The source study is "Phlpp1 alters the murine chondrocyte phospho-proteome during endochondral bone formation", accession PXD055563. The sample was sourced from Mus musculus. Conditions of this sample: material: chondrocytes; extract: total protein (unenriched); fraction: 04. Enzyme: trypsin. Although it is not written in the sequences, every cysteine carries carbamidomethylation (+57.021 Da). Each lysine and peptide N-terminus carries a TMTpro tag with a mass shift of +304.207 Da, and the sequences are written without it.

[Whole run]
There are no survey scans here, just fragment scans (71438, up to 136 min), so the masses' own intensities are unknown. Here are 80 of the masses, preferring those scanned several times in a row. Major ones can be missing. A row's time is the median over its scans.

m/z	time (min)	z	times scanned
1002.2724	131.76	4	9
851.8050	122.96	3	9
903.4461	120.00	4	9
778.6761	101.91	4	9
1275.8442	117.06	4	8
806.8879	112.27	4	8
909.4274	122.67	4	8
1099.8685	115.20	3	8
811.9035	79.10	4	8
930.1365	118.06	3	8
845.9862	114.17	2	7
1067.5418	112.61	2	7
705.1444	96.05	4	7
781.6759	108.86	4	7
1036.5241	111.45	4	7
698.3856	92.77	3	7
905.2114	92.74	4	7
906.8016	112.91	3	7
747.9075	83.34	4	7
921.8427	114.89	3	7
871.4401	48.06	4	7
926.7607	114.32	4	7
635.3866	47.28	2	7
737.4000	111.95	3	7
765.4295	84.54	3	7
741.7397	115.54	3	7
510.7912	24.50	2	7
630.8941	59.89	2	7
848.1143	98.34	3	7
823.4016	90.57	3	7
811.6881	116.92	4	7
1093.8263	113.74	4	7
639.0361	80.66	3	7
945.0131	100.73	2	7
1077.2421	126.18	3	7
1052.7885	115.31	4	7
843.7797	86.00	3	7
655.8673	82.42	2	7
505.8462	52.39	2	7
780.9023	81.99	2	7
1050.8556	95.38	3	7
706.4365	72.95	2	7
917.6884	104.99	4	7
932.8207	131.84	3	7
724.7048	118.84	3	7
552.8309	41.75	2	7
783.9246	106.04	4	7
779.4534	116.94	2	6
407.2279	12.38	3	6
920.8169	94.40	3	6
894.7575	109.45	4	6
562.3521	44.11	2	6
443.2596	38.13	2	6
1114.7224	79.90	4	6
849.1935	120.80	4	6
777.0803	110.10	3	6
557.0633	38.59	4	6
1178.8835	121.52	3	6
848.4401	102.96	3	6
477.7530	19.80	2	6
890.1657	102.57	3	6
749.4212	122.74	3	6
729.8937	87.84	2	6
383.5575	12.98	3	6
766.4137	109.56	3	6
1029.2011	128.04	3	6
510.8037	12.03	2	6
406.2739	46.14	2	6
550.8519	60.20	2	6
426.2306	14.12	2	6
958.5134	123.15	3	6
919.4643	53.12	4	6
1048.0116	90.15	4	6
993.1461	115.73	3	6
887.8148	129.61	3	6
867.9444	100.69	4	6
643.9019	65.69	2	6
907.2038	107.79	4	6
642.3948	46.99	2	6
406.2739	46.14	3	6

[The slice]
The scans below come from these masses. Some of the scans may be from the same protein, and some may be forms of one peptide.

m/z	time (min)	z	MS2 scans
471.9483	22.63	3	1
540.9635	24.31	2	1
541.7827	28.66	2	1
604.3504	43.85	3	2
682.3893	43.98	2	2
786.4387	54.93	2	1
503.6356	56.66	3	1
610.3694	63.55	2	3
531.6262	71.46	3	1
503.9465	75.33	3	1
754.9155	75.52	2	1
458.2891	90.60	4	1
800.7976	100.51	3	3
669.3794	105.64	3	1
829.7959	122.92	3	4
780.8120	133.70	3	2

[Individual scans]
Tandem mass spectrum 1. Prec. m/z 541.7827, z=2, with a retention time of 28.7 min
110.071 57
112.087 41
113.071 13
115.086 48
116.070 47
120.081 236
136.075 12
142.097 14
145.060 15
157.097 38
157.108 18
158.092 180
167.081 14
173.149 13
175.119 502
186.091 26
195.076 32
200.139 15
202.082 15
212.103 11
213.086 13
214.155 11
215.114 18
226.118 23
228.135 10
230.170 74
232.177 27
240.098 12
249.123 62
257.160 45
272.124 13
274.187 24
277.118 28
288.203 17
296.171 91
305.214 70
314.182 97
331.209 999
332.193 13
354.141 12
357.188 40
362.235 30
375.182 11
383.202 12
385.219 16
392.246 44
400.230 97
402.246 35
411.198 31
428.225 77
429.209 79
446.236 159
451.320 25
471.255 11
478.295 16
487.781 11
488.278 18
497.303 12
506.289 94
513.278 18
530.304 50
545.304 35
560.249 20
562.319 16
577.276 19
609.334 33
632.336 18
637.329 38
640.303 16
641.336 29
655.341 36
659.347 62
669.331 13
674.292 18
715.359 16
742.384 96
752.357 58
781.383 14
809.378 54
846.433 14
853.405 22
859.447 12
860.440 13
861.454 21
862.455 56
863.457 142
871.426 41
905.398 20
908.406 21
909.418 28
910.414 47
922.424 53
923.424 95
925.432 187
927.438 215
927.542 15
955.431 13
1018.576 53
Assignments:
- y1, 175.119
- y2, 274.187
- y3, 331.209
- y4, 446.236
- y5, 577.276
- b1, 392.246
- b2, 506.289
- b3, 637.329
- b4, 752.357
- b5, 809.378
- y1-H2O, 157.108
- y1-NH3, 158.092
- y2-NH3, 257.160
- y3-NH3, 314.182
- y4-H2O, 428.225
- y4-NH3, 429.209
- y5-NH3, 560.249
- y6-NH3, 674.292
- b2-H2O, 488.278
- a2, 478.295
- a3, 609.334
- a5, 781.383
- internal-GV, 157.097
- internal-N[+0.9840]GV, 272.124
- Imm-R-NH3, 112.087
- whole tag, 305.214
Match: SNMN[+0.9840]GVR (almost certain, 99%)
Source protein: Protein O-GlcNAcase (Oga, Q9EQQ9)

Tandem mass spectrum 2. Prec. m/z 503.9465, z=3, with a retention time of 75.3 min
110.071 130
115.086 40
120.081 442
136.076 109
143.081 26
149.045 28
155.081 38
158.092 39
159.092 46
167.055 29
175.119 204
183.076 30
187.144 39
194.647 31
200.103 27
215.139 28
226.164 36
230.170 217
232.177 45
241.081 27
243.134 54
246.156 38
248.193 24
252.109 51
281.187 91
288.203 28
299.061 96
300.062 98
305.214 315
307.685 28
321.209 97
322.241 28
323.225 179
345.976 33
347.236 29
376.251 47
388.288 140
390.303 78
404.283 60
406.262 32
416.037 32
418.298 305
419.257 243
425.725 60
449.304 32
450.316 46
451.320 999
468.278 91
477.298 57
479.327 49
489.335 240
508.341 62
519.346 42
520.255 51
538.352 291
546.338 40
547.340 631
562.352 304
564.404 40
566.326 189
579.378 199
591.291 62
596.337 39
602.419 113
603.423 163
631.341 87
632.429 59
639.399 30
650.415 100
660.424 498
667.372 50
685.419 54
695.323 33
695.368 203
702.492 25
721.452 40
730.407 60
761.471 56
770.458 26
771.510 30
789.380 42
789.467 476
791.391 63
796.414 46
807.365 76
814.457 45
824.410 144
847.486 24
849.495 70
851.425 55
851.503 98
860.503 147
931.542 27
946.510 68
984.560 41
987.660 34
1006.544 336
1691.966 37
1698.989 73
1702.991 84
Assignments:
- y1, 451.320
- y1²⁺, 226.164
- y2, 538.352
- y3, 685.419
- y4, 814.457
- b1, 419.257
- b2, 566.326
- b3, 695.368
- b4, 824.410
- a3, 667.372
- a4, 796.414
- Imm-F, 120.081
- whole tag, 305.214
Match: NFEEFSK picked at isotope +1 (almost certain, 99%)
Source protein: Mediator of RNA polymerase II transcription subunit 1 (Med1, Q925J9)

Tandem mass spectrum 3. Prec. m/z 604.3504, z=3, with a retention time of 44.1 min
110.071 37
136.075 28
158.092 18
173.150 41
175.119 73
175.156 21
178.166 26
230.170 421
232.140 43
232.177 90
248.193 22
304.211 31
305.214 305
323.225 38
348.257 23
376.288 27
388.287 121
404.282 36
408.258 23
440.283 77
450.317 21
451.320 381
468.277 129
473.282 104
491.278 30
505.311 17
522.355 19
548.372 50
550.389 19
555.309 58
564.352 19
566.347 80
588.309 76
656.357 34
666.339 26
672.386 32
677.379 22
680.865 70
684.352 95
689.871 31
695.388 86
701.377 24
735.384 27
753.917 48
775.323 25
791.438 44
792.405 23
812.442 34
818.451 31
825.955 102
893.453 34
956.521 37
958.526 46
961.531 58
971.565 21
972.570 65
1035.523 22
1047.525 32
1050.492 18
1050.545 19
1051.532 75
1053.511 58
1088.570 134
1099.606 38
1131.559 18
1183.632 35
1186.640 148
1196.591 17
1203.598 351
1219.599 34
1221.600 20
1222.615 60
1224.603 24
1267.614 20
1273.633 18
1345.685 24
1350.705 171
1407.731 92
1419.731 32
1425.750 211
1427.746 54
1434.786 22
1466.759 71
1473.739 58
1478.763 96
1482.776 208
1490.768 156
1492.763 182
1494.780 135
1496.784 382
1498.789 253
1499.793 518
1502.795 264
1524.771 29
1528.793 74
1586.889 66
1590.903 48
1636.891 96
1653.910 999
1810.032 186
Assignments:
- y1, 451.320
- y2, 566.347
- y3, 695.388
- y4²⁺, 564.352
- y6²⁺, 672.386
- b1, 468.277
- b2, 555.309
- b3, 684.352
- b6²⁺, 680.865
- y3-H2O, 677.379
- b3-H2O, 666.339
- a1, 440.283
- a3, 656.357
- Imm-Y, 136.075
- whole tag, 305.214
Match: YSEKEDK (highly likely, 90%)
Source protein: Tropomyosin alpha-4 chain (Tpm4, Q6IRU2)

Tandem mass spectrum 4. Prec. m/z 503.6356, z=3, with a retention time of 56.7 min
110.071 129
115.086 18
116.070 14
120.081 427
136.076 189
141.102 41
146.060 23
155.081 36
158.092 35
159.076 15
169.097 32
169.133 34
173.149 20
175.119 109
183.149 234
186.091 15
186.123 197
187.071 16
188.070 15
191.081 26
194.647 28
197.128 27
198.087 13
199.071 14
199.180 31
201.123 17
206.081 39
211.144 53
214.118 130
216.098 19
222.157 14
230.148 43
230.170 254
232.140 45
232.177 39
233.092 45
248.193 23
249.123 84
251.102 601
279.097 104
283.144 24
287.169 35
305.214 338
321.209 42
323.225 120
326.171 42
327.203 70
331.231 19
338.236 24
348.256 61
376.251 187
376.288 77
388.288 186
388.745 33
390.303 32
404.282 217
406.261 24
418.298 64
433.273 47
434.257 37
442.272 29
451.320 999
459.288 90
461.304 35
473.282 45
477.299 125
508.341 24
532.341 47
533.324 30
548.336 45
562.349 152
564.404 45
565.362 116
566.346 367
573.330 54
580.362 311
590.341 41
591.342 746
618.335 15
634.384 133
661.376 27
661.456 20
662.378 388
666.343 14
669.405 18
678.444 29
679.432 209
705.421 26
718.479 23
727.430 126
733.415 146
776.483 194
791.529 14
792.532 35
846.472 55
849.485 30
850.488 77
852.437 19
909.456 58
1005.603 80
Assignments:
- y1, 451.320
- y2, 566.346
- y3, 679.432
- y4, 776.483
- y4²⁺, 388.745
- b1, 376.251
- b2, 477.299
- b3, 591.342
- b4, 662.378
- b5, 733.415
- y2-H2O, 548.336
- b2-H2O, 459.288
- b3-H2O, 573.330
- a1, 348.256
- a4, 634.384
- a5, 705.421
- internal-PLD, 326.171
- whole tag, 305.214
Match: ATNAAPLDK (almost certain, 99%)
Source protein: Mediator of RNA polymerase II transcription subunit 1 (Med1, Q925J9)

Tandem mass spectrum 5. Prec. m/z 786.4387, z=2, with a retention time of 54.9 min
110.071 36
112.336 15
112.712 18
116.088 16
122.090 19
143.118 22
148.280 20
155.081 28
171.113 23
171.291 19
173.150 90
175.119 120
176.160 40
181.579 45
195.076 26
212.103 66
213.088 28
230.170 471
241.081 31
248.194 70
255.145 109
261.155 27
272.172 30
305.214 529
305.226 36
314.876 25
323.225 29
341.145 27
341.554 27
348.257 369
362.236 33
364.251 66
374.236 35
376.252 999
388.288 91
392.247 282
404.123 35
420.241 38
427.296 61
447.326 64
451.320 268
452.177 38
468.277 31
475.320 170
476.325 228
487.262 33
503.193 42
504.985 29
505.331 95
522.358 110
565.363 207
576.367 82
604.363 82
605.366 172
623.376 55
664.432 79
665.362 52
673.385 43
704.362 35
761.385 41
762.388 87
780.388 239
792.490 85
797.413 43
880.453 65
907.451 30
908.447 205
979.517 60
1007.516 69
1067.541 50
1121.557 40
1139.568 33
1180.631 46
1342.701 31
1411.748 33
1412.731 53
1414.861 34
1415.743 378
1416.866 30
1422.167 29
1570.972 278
Assignments:
- y1, 451.320
- y2, 565.363
- y3, 664.432
- y4, 792.490
- y6, 1067.541
- y7, 1180.631
- b1, 392.247
- b2, 505.331
- b3, 665.362
- b4, 780.388
- b5, 908.447
- b6, 1007.516
- b7, 1121.557
- a1, 364.251
- a5, 880.453
- a6, 979.517
- internal-CDQ, 404.123
- internal-CDQV, 503.193
- whole tag, 305.214
Match: SICDQVNK (almost certain, 99%)
Source protein: Caspase-8 (Casp8, O89110)

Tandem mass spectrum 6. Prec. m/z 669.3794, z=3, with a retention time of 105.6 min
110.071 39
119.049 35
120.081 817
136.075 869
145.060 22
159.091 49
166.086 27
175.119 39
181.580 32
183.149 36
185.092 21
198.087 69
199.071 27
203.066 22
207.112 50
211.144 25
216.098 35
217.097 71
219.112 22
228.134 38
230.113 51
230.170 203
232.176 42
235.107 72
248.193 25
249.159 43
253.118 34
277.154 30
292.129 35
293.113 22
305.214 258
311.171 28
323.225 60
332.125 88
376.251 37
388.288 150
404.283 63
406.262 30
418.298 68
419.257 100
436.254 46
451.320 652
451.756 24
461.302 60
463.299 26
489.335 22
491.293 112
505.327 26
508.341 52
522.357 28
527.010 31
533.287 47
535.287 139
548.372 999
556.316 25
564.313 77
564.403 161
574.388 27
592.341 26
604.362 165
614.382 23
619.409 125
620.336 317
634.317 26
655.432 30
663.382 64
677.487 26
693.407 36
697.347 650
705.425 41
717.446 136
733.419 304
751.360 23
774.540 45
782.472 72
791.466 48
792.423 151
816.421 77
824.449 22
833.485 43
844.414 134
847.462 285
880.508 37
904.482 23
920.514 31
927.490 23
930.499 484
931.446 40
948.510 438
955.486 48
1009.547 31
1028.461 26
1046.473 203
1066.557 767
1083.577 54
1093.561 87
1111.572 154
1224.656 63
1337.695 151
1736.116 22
Assignments:
- y1, 451.320
- y2, 548.372
- y3, 619.409
- y4, 782.472
- b1, 491.293
- b2, 620.336
- b3, 733.419
- b4, 847.462
- b5, 948.510
- b6, 1111.572
- b7, 1224.656
- b5-H2O, 930.499
- b6-H2O, 1093.561
- a1, 463.299
- a2, 592.341
- a3, 705.425
- a5, 920.514
- a6, 1083.577
- precursor-H2O³⁺, 663.382
- internal-NT-H2O, 198.087
- internal-YA-CO, 207.112
- internal-NT, 216.098
- internal-LN, 228.134
- internal-YA, 235.107
- internal-YL-CO, 249.159
- internal-YL, 277.154
- Imm-Y, 136.075
- Imm-W, 159.091
- whole tag, 305.214
Match: WELNTYLYAPK (almost certain, 99%)
Source protein: Protein O-GlcNAcase (Oga, Q9EQQ9)

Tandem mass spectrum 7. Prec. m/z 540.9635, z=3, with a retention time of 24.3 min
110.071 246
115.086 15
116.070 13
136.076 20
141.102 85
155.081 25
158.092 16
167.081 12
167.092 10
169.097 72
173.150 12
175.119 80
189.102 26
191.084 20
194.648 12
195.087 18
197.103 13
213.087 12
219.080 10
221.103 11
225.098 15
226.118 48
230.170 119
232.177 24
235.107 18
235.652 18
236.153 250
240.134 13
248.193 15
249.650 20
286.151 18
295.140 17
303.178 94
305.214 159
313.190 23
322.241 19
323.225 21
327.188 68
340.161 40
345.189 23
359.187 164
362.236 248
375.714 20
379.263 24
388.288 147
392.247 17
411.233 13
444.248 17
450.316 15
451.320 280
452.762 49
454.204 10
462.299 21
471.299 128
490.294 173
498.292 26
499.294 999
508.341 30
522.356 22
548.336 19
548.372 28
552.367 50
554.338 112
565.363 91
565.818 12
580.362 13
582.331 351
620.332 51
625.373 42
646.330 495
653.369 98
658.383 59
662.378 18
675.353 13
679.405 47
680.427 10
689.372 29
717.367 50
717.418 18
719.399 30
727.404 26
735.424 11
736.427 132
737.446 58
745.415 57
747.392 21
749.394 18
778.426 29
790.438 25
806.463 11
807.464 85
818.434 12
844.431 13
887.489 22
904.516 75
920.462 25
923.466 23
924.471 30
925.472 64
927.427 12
Assignments:
- y1, 451.320
- y2, 565.363
- y3, 679.405
- y4, 736.427
- y5, 807.464
- y6, 904.516
- y6²⁺, 452.762
- b1, 362.236
- b2, 499.294
- b3, 646.330
- b4, 717.367
- b4²⁺, 359.187
- y2-NH3, 548.336
- y3-NH3, 662.378
- y4-NH3, 719.399
- y5-NH3, 790.438
- y6-NH3, 887.489
- y6-NH3²⁺, 444.248
- b3-CH4SO, 582.331
- b4-CH4SO, 653.369
- b7-H2O, 924.471
- a2, 471.299
- a4, 689.372
- internal-AP-CO, 141.102
- internal-AP, 169.097
- internal-M[+15.9949]A-CO, 191.084
- internal-M[+15.9949]A, 219.080
- internal-PAG, 226.118
- internal-APA, 240.134
- internal-PAGN, 340.161
- internal-PAGNN, 454.204
- Imm-H, 110.071
- whole tag, 305.214
Match: GHM[+15.9949]APAGNNK (almost certain, 99%)
Source protein: Nuclease EXOG, mitochondrial (Exog, Q8C163)
Probable co-eluting peptide: GQPASHGQTK [z=3] - b2 490.294, y2 552.367, b4 658.383, y3 680.427, y4 737.446, b5 745.415

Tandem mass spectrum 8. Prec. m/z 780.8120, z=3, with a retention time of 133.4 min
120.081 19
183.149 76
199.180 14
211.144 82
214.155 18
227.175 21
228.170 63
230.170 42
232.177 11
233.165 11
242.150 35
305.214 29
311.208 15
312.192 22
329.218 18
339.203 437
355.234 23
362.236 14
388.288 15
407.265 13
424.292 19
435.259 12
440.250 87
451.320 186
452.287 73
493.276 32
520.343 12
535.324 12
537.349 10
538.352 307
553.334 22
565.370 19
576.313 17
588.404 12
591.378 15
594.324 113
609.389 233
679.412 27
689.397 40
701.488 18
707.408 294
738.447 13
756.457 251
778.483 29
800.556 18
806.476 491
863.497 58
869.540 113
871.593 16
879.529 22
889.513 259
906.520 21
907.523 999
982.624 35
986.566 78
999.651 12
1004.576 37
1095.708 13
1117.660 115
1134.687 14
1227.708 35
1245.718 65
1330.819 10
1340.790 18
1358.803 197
Assignments:
- y1, 451.320
- y2, 538.352
- y3, 609.389
- y4, 756.457
- y5, 869.540
- y6, 982.624
- y7, 1095.708
- b1, 362.236
- b2, 493.276
- b3, 594.324
- b4, 707.408
- b5, 806.476
- b6, 907.523
- b7, 1004.576
- b8, 1117.660
- b9, 1245.718
- b10, 1358.803
- y2-H2O, 520.343
- y3-H2O, 591.378
- y4-H2O, 738.447
- b3-H2O, 576.313
- b4-H2O, 689.397
- b6-H2O, 889.513
- b7-H2O, 986.566
- b9-H2O, 1227.708
- b10-H2O, 1340.790
- a4, 679.412
- a5, 778.483
- a6, 879.529
- internal-PL-CO, 183.149
- internal-LL-CO, 199.180
- internal-PL, 211.144
- internal-LQ-CO, 214.155
- internal-LL, 227.175
- internal-LQ, 242.150
- internal-TPL, 312.192
- internal-PLQ, 339.203
- internal-LQL, 355.234
- internal-TPLQ, 440.250
- internal-PLQL, 452.287
- internal-PLQLL, 565.370
- Imm-F, 120.081
- whole tag, 305.214
Match: GMTLVTPLQLLLFASK (almost certain, 99%)
Source protein: ATP-dependent RNA helicase A (Dhx9, O70133)

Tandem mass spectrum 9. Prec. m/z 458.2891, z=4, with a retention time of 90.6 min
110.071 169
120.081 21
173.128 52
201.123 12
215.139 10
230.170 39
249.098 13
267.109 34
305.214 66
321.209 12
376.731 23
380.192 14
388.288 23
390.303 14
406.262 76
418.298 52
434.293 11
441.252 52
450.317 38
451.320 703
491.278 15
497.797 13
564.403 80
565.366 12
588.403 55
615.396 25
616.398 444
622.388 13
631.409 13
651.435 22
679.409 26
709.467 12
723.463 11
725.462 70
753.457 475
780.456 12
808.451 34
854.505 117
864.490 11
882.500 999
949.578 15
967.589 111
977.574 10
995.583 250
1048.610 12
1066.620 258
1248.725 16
Assignments:
- y1, 451.320
- y2, 564.403
- y3, 651.435
- b1, 406.262
- b3, 616.398
- b4, 753.457
- b5, 882.500
- b6, 995.583
- b7, 1066.620
- y1-NH3, 434.293
- b5-H2O, 864.490
- b6-H2O, 977.574
- b7-H2O, 1048.610
- b9-H2O, 1248.725
- a3, 588.403
- a4, 725.462
- a5, 854.505
- a6, 967.589
- internal-LS-CO, 173.128
- internal-LS, 201.123
- internal-HE-H2O, 249.098
- internal-HE, 267.109
- internal-LHE, 380.192
- Imm-H, 110.071
- whole tag, 305.214
Match: TPLHEIALSIK (almost certain, 99%)
Source protein: ATP-dependent RNA helicase A (Dhx9, O70133)

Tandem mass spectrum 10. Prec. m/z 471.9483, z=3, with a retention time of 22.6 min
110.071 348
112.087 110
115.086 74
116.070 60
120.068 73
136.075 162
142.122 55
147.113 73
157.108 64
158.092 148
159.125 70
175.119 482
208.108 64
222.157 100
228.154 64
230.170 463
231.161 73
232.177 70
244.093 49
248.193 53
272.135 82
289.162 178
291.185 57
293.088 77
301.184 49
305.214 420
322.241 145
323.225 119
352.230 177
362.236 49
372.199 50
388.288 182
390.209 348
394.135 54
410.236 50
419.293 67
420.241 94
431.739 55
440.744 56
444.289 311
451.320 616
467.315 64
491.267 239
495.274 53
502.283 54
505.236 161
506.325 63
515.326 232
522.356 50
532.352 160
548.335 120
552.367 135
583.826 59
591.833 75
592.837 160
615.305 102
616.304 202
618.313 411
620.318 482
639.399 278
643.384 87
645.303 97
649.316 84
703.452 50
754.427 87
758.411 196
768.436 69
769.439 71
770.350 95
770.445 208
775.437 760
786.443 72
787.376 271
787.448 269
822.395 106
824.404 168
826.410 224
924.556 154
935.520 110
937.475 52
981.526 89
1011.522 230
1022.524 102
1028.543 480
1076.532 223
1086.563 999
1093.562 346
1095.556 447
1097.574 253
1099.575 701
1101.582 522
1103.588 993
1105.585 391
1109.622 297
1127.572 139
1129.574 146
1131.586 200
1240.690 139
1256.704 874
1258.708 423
Assignments:
- y1, 451.320
- y2, 552.367
- y3, 639.399
- y4, 754.427
- b1²⁺, 231.161
- b2, 532.352
- b4, 775.437
- b5²⁺, 431.739
- b2-NH3, 515.326
- b3-NH3, 643.384
- b4-NH3, 758.411
- Imm-R-NH3, 112.087
- whole tag, 305.214
Match: RAQDSTK (highly likely, 90%)
Source protein: Nucleolar protein 12 (Nol12, Q8BG17)

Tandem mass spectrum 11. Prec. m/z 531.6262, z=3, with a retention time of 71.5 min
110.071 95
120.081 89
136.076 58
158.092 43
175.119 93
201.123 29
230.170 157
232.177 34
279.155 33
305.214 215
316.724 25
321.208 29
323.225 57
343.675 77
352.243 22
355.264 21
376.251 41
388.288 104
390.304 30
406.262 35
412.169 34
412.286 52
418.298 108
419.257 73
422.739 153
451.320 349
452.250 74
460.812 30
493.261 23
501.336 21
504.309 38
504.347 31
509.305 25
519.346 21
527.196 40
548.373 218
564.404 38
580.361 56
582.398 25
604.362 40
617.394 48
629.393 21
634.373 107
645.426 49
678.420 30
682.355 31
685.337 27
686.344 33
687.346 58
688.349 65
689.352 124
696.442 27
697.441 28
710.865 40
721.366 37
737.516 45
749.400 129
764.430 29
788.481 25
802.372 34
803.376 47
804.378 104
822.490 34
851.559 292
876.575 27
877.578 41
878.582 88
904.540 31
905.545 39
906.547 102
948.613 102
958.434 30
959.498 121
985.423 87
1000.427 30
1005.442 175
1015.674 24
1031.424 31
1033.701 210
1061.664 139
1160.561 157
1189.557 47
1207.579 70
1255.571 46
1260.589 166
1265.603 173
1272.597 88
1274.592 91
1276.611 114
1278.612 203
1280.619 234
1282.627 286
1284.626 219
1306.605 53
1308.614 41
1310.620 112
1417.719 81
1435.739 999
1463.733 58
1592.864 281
Assignments:
- y1, 451.320
- y2, 580.361
- y4²⁺, 422.739
- y5, 959.498
- b1, 406.262
- b2, 519.346
- b3, 634.373
- b4, 749.400
- b2-H2O, 501.336
- precursor, 1592.864
- whole tag, 305.214
Match: TIDDLEEK + a sodium ion in place of a proton (+21.982 Da) (site open) (about even, 40%)
Source protein: Tropomyosin alpha-4 chain (Tpm4, Q6IRU2), if the peptide is right

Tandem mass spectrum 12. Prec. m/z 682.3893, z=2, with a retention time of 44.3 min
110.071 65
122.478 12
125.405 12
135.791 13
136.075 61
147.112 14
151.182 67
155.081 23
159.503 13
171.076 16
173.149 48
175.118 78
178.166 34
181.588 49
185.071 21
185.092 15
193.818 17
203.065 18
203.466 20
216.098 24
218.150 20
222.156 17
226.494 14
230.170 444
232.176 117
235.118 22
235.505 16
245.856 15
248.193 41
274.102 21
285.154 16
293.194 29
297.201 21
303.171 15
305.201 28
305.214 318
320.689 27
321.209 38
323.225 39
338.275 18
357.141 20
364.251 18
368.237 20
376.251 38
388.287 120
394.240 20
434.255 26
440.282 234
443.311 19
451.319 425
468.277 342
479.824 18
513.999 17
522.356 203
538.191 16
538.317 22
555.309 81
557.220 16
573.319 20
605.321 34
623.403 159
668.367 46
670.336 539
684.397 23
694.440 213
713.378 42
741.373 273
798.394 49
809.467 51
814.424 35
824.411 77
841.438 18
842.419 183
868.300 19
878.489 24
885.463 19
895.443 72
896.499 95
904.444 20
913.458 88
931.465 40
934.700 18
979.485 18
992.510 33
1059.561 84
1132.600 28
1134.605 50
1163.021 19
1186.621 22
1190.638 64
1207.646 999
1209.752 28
Assignments:
- y1, 451.319
- y2, 522.356
- y3, 623.403
- y4, 694.440
- y5, 809.467
- y6, 896.499
- b1, 468.277
- b2, 555.309
- b3, 670.336
- b4, 741.373
- b5, 842.419
- b6, 913.458
- y6-H2O, 878.489
- b5-H2O, 824.411
- b6-H2O, 895.443
- a1, 440.282
- a4, 713.378
- a5, 814.424
- a6, 885.463
- internal-SD, 203.065
- internal-SDA, 274.102
- Imm-Y, 136.075
- whole tag, 305.214
Match: YSDATAK (almost certain, 99%)
Source protein: Tax1-binding protein 1 homolog (Tax1bp1, Q3UKC1)

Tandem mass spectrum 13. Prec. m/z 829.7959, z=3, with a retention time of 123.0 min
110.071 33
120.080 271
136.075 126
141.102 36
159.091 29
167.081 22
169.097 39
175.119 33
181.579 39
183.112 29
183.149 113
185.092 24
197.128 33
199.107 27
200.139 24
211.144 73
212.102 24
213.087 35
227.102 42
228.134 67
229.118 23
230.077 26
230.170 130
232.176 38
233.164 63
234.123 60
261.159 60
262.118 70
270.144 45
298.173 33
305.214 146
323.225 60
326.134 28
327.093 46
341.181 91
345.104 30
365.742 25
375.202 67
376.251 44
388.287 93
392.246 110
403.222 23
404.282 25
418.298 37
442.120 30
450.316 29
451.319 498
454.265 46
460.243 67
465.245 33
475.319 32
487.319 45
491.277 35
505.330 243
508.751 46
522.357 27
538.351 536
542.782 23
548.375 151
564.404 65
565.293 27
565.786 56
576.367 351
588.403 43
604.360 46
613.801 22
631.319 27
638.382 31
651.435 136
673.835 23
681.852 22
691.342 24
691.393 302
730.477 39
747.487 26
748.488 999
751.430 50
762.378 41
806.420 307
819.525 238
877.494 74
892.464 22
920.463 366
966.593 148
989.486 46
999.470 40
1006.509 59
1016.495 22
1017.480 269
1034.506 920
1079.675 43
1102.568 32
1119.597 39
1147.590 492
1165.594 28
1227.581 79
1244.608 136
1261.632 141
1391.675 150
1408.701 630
Assignments:
- y1, 451.319
- y2, 538.351
- y3, 651.435
- y4, 748.488
- y5, 819.525
- y6, 966.593
- y7, 1079.675
- b1, 392.246
- b2, 505.330
- b3, 576.367
- b4, 691.393
- b5, 806.420
- b6, 920.463
- b7, 1034.506
- b8, 1147.590
- b9, 1261.632
- b10, 1408.701
- y4-H2O, 730.477
- y4-H2O²⁺, 365.742
- b2-H2O, 487.319
- b7-H2O, 1016.495
- b7-NH3, 1017.480
- b9-NH3, 1244.608
- b10-NH3, 1391.675
- a3, 548.375
- a6, 892.464
- a7, 1006.509
- a8, 1119.597
- internal-AP-CO, 141.102
- internal-AP, 169.097
- internal-PL-CO, 183.149
- internal-NL-CO, 200.139
- internal-PL, 211.144
- internal-NL, 228.134
- internal-DN, 230.077
- internal-FL-CO, 233.164
- internal-NF-CO, 234.123
- internal-FL, 261.159
- internal-NF, 262.118
- internal-DDN, 345.104
- internal-LNF, 375.202
- Imm-F, 120.080
- whole tag, 305.214
Match: SLADDNNLNFLFAPLSK (almost certain, 99%)
Source protein: Cyclin-Y-like protein 1 (Ccnyl1, D3YUJ3)

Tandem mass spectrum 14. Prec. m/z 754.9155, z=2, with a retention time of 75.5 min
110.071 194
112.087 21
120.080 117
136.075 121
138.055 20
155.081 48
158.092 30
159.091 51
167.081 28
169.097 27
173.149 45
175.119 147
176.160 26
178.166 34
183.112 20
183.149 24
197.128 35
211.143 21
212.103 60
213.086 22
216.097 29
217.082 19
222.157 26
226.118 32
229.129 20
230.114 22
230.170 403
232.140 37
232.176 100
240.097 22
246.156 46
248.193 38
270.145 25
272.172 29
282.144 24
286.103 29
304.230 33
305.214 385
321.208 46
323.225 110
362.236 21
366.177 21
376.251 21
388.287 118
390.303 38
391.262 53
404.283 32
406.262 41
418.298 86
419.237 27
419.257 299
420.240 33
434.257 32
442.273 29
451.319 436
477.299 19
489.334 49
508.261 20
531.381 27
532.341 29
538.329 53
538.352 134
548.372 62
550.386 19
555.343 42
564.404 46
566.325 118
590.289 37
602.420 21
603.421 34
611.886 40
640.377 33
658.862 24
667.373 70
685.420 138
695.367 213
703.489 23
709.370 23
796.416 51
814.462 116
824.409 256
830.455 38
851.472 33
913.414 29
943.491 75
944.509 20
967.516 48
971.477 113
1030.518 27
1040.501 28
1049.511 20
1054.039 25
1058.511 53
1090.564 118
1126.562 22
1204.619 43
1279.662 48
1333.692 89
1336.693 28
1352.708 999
Assignments:
- y1, 451.319
- y2, 538.352
- y3, 685.420
- y4, 814.462
- y6, 1090.564
- b1, 419.257
- b2, 566.325
- b3, 695.367
- b4, 824.409
- b5, 971.477
- b6, 1058.511
- b6-H2O, 1040.501
- a1, 391.262
- a2, 538.329
- a3, 667.373
- a4, 796.416
- a6, 1030.518
- Imm-F, 120.080
- whole tag, 305.214
Match: NFEEFSK (almost certain, 99%)
Source protein: Mediator of RNA polymerase II transcription subunit 1 (Med1, Q925J9)

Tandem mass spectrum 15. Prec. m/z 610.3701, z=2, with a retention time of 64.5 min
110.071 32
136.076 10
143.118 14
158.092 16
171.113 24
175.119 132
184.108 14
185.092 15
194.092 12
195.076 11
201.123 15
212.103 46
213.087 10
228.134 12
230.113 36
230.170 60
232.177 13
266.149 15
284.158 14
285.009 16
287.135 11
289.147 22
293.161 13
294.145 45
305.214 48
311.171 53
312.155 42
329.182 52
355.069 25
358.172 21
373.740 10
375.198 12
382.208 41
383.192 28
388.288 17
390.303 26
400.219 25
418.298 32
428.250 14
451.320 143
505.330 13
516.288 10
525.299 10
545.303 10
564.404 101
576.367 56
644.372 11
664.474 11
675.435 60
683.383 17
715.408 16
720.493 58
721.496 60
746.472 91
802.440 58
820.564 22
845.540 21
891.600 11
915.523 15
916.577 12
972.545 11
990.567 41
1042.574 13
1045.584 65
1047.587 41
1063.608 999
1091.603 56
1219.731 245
Assignments:
- y1, 175.119
- y3, 375.198
- y5, 545.303
- y6, 644.372
- y7, 715.408
- y8, 802.440
- b1, 418.298
- b2, 505.330
- b3, 576.367
- b4, 675.435
- b5, 746.472
- b6, 845.540
- b7, 916.577
- y1-NH3, 158.092
- y2-NH3, 287.135
- y3-NH3, 358.172
- a1, 390.303
- precursor, 1219.731
- whole tag, 305.214
Match: ISAVAVAER (almost certain, 99%)
Source protein: ATP-dependent RNA helicase A (Dhx9, O70133)

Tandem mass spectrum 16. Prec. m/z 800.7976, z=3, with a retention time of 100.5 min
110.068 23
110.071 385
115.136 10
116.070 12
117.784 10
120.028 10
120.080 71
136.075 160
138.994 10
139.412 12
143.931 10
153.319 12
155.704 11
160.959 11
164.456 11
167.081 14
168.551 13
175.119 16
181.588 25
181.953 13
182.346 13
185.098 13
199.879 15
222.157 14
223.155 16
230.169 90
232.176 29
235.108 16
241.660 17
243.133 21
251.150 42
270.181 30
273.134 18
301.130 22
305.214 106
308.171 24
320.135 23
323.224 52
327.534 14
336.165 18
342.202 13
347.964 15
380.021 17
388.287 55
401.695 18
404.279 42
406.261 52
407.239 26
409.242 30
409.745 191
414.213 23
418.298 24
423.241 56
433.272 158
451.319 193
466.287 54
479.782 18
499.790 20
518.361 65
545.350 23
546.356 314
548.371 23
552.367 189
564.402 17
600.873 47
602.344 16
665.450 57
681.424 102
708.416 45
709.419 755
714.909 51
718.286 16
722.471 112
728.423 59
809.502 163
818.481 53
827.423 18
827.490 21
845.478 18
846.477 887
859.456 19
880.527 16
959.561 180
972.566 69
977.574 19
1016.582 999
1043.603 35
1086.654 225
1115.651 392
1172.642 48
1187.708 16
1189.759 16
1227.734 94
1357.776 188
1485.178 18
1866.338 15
Assignments:
- y1, 451.319
- y2, 552.367
- y3, 665.450
- y4, 722.471
- y5, 809.502
- y6, 972.566
- y7, 1043.603
- y8, 1172.642
- b1, 433.272
- b2, 546.356
- b3, 709.419
- b4, 846.477
- b5, 959.561
- b6, 1016.582
- b7, 1115.651
- b9, 1357.776
- b10²⁺, 714.909
- b6-H2O²⁺, 499.790
- b13-H2O²⁺, 859.456
- a2, 518.361
- a3, 681.424
- a4, 818.481
- internal-HL-CO, 223.155
- internal-AY, 235.108
- internal-IE, 243.133
- internal-HL, 251.150
- internal-LGV, 270.181
- internal-YH-CO, 273.134
- internal-YH, 301.130
- internal-HLG, 308.171
- internal-VIE, 342.202
- internal-HLGV, 407.239
- internal-LYH, 414.213
- Imm-H, 110.071
- Imm-Y, 136.075
- whole tag, 305.214
Match: QLYHLGVIEAYSGLTK (almost certain, 99%)
Source protein: ATP-dependent RNA helicase A (Dhx9, O70133)

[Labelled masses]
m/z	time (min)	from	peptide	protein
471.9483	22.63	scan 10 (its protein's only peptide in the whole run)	RAQDSTK	Nol12 (rests on one peptide)
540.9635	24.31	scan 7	GHM[+15.9949]APAGNNK	Exog
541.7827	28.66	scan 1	SNMN[+0.9840]GVR	Oga
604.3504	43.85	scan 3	YSEKEDK	Tpm4
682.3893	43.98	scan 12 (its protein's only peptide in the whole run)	YSDATAK	Tax1bp1 (rests on one peptide)
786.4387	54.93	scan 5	SICDQVNK	Casp8
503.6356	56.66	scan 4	ATNAAPLDK	Med1
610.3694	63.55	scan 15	ISAVAVAER	Dhx9
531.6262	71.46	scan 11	TIDDLEEK with a sodium ion in place of a proton (+21.982 Da); the site is not settled (only a guess)	Tpm4, if the peptide is right
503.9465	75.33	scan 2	NFEEFSK picked at isotope +1	Med1
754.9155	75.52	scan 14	NFEEFSK	Med1
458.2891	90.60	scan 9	TPLHEIALSIK	Dhx9
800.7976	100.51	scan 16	QLYHLGVIEAYSGLTK	Dhx9
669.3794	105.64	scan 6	WELNTYLYAPK	Oga
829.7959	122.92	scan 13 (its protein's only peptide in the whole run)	SLADDNNLNFLFAPLSK	Ccnyl1 (rests on one peptide)
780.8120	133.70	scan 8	GMTLVTPLQLLLFASK	Dhx9

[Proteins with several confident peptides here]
- Scans 1 and 6: 2 peptides of Protein O-GlcNAcase (Oga, Q9EQQ9). These scans cover residues 88-98 and 334-340 of its 916 residues.
- Scans 2, 4 and 14: 2 peptides of Mediator of RNA polymerase II transcription subunit 1 (Med1, Q925J9). These scans cover residues 146-152 and 194-202 of its 1575 residues.
- Scans 8, 9, 15 and 16: 4 peptides of ATP-dependent RNA helicase A (Dhx9, O70133). These scans cover residues 251-266, 450-458, 798-808 and 1060-1075 of its 1380 residues.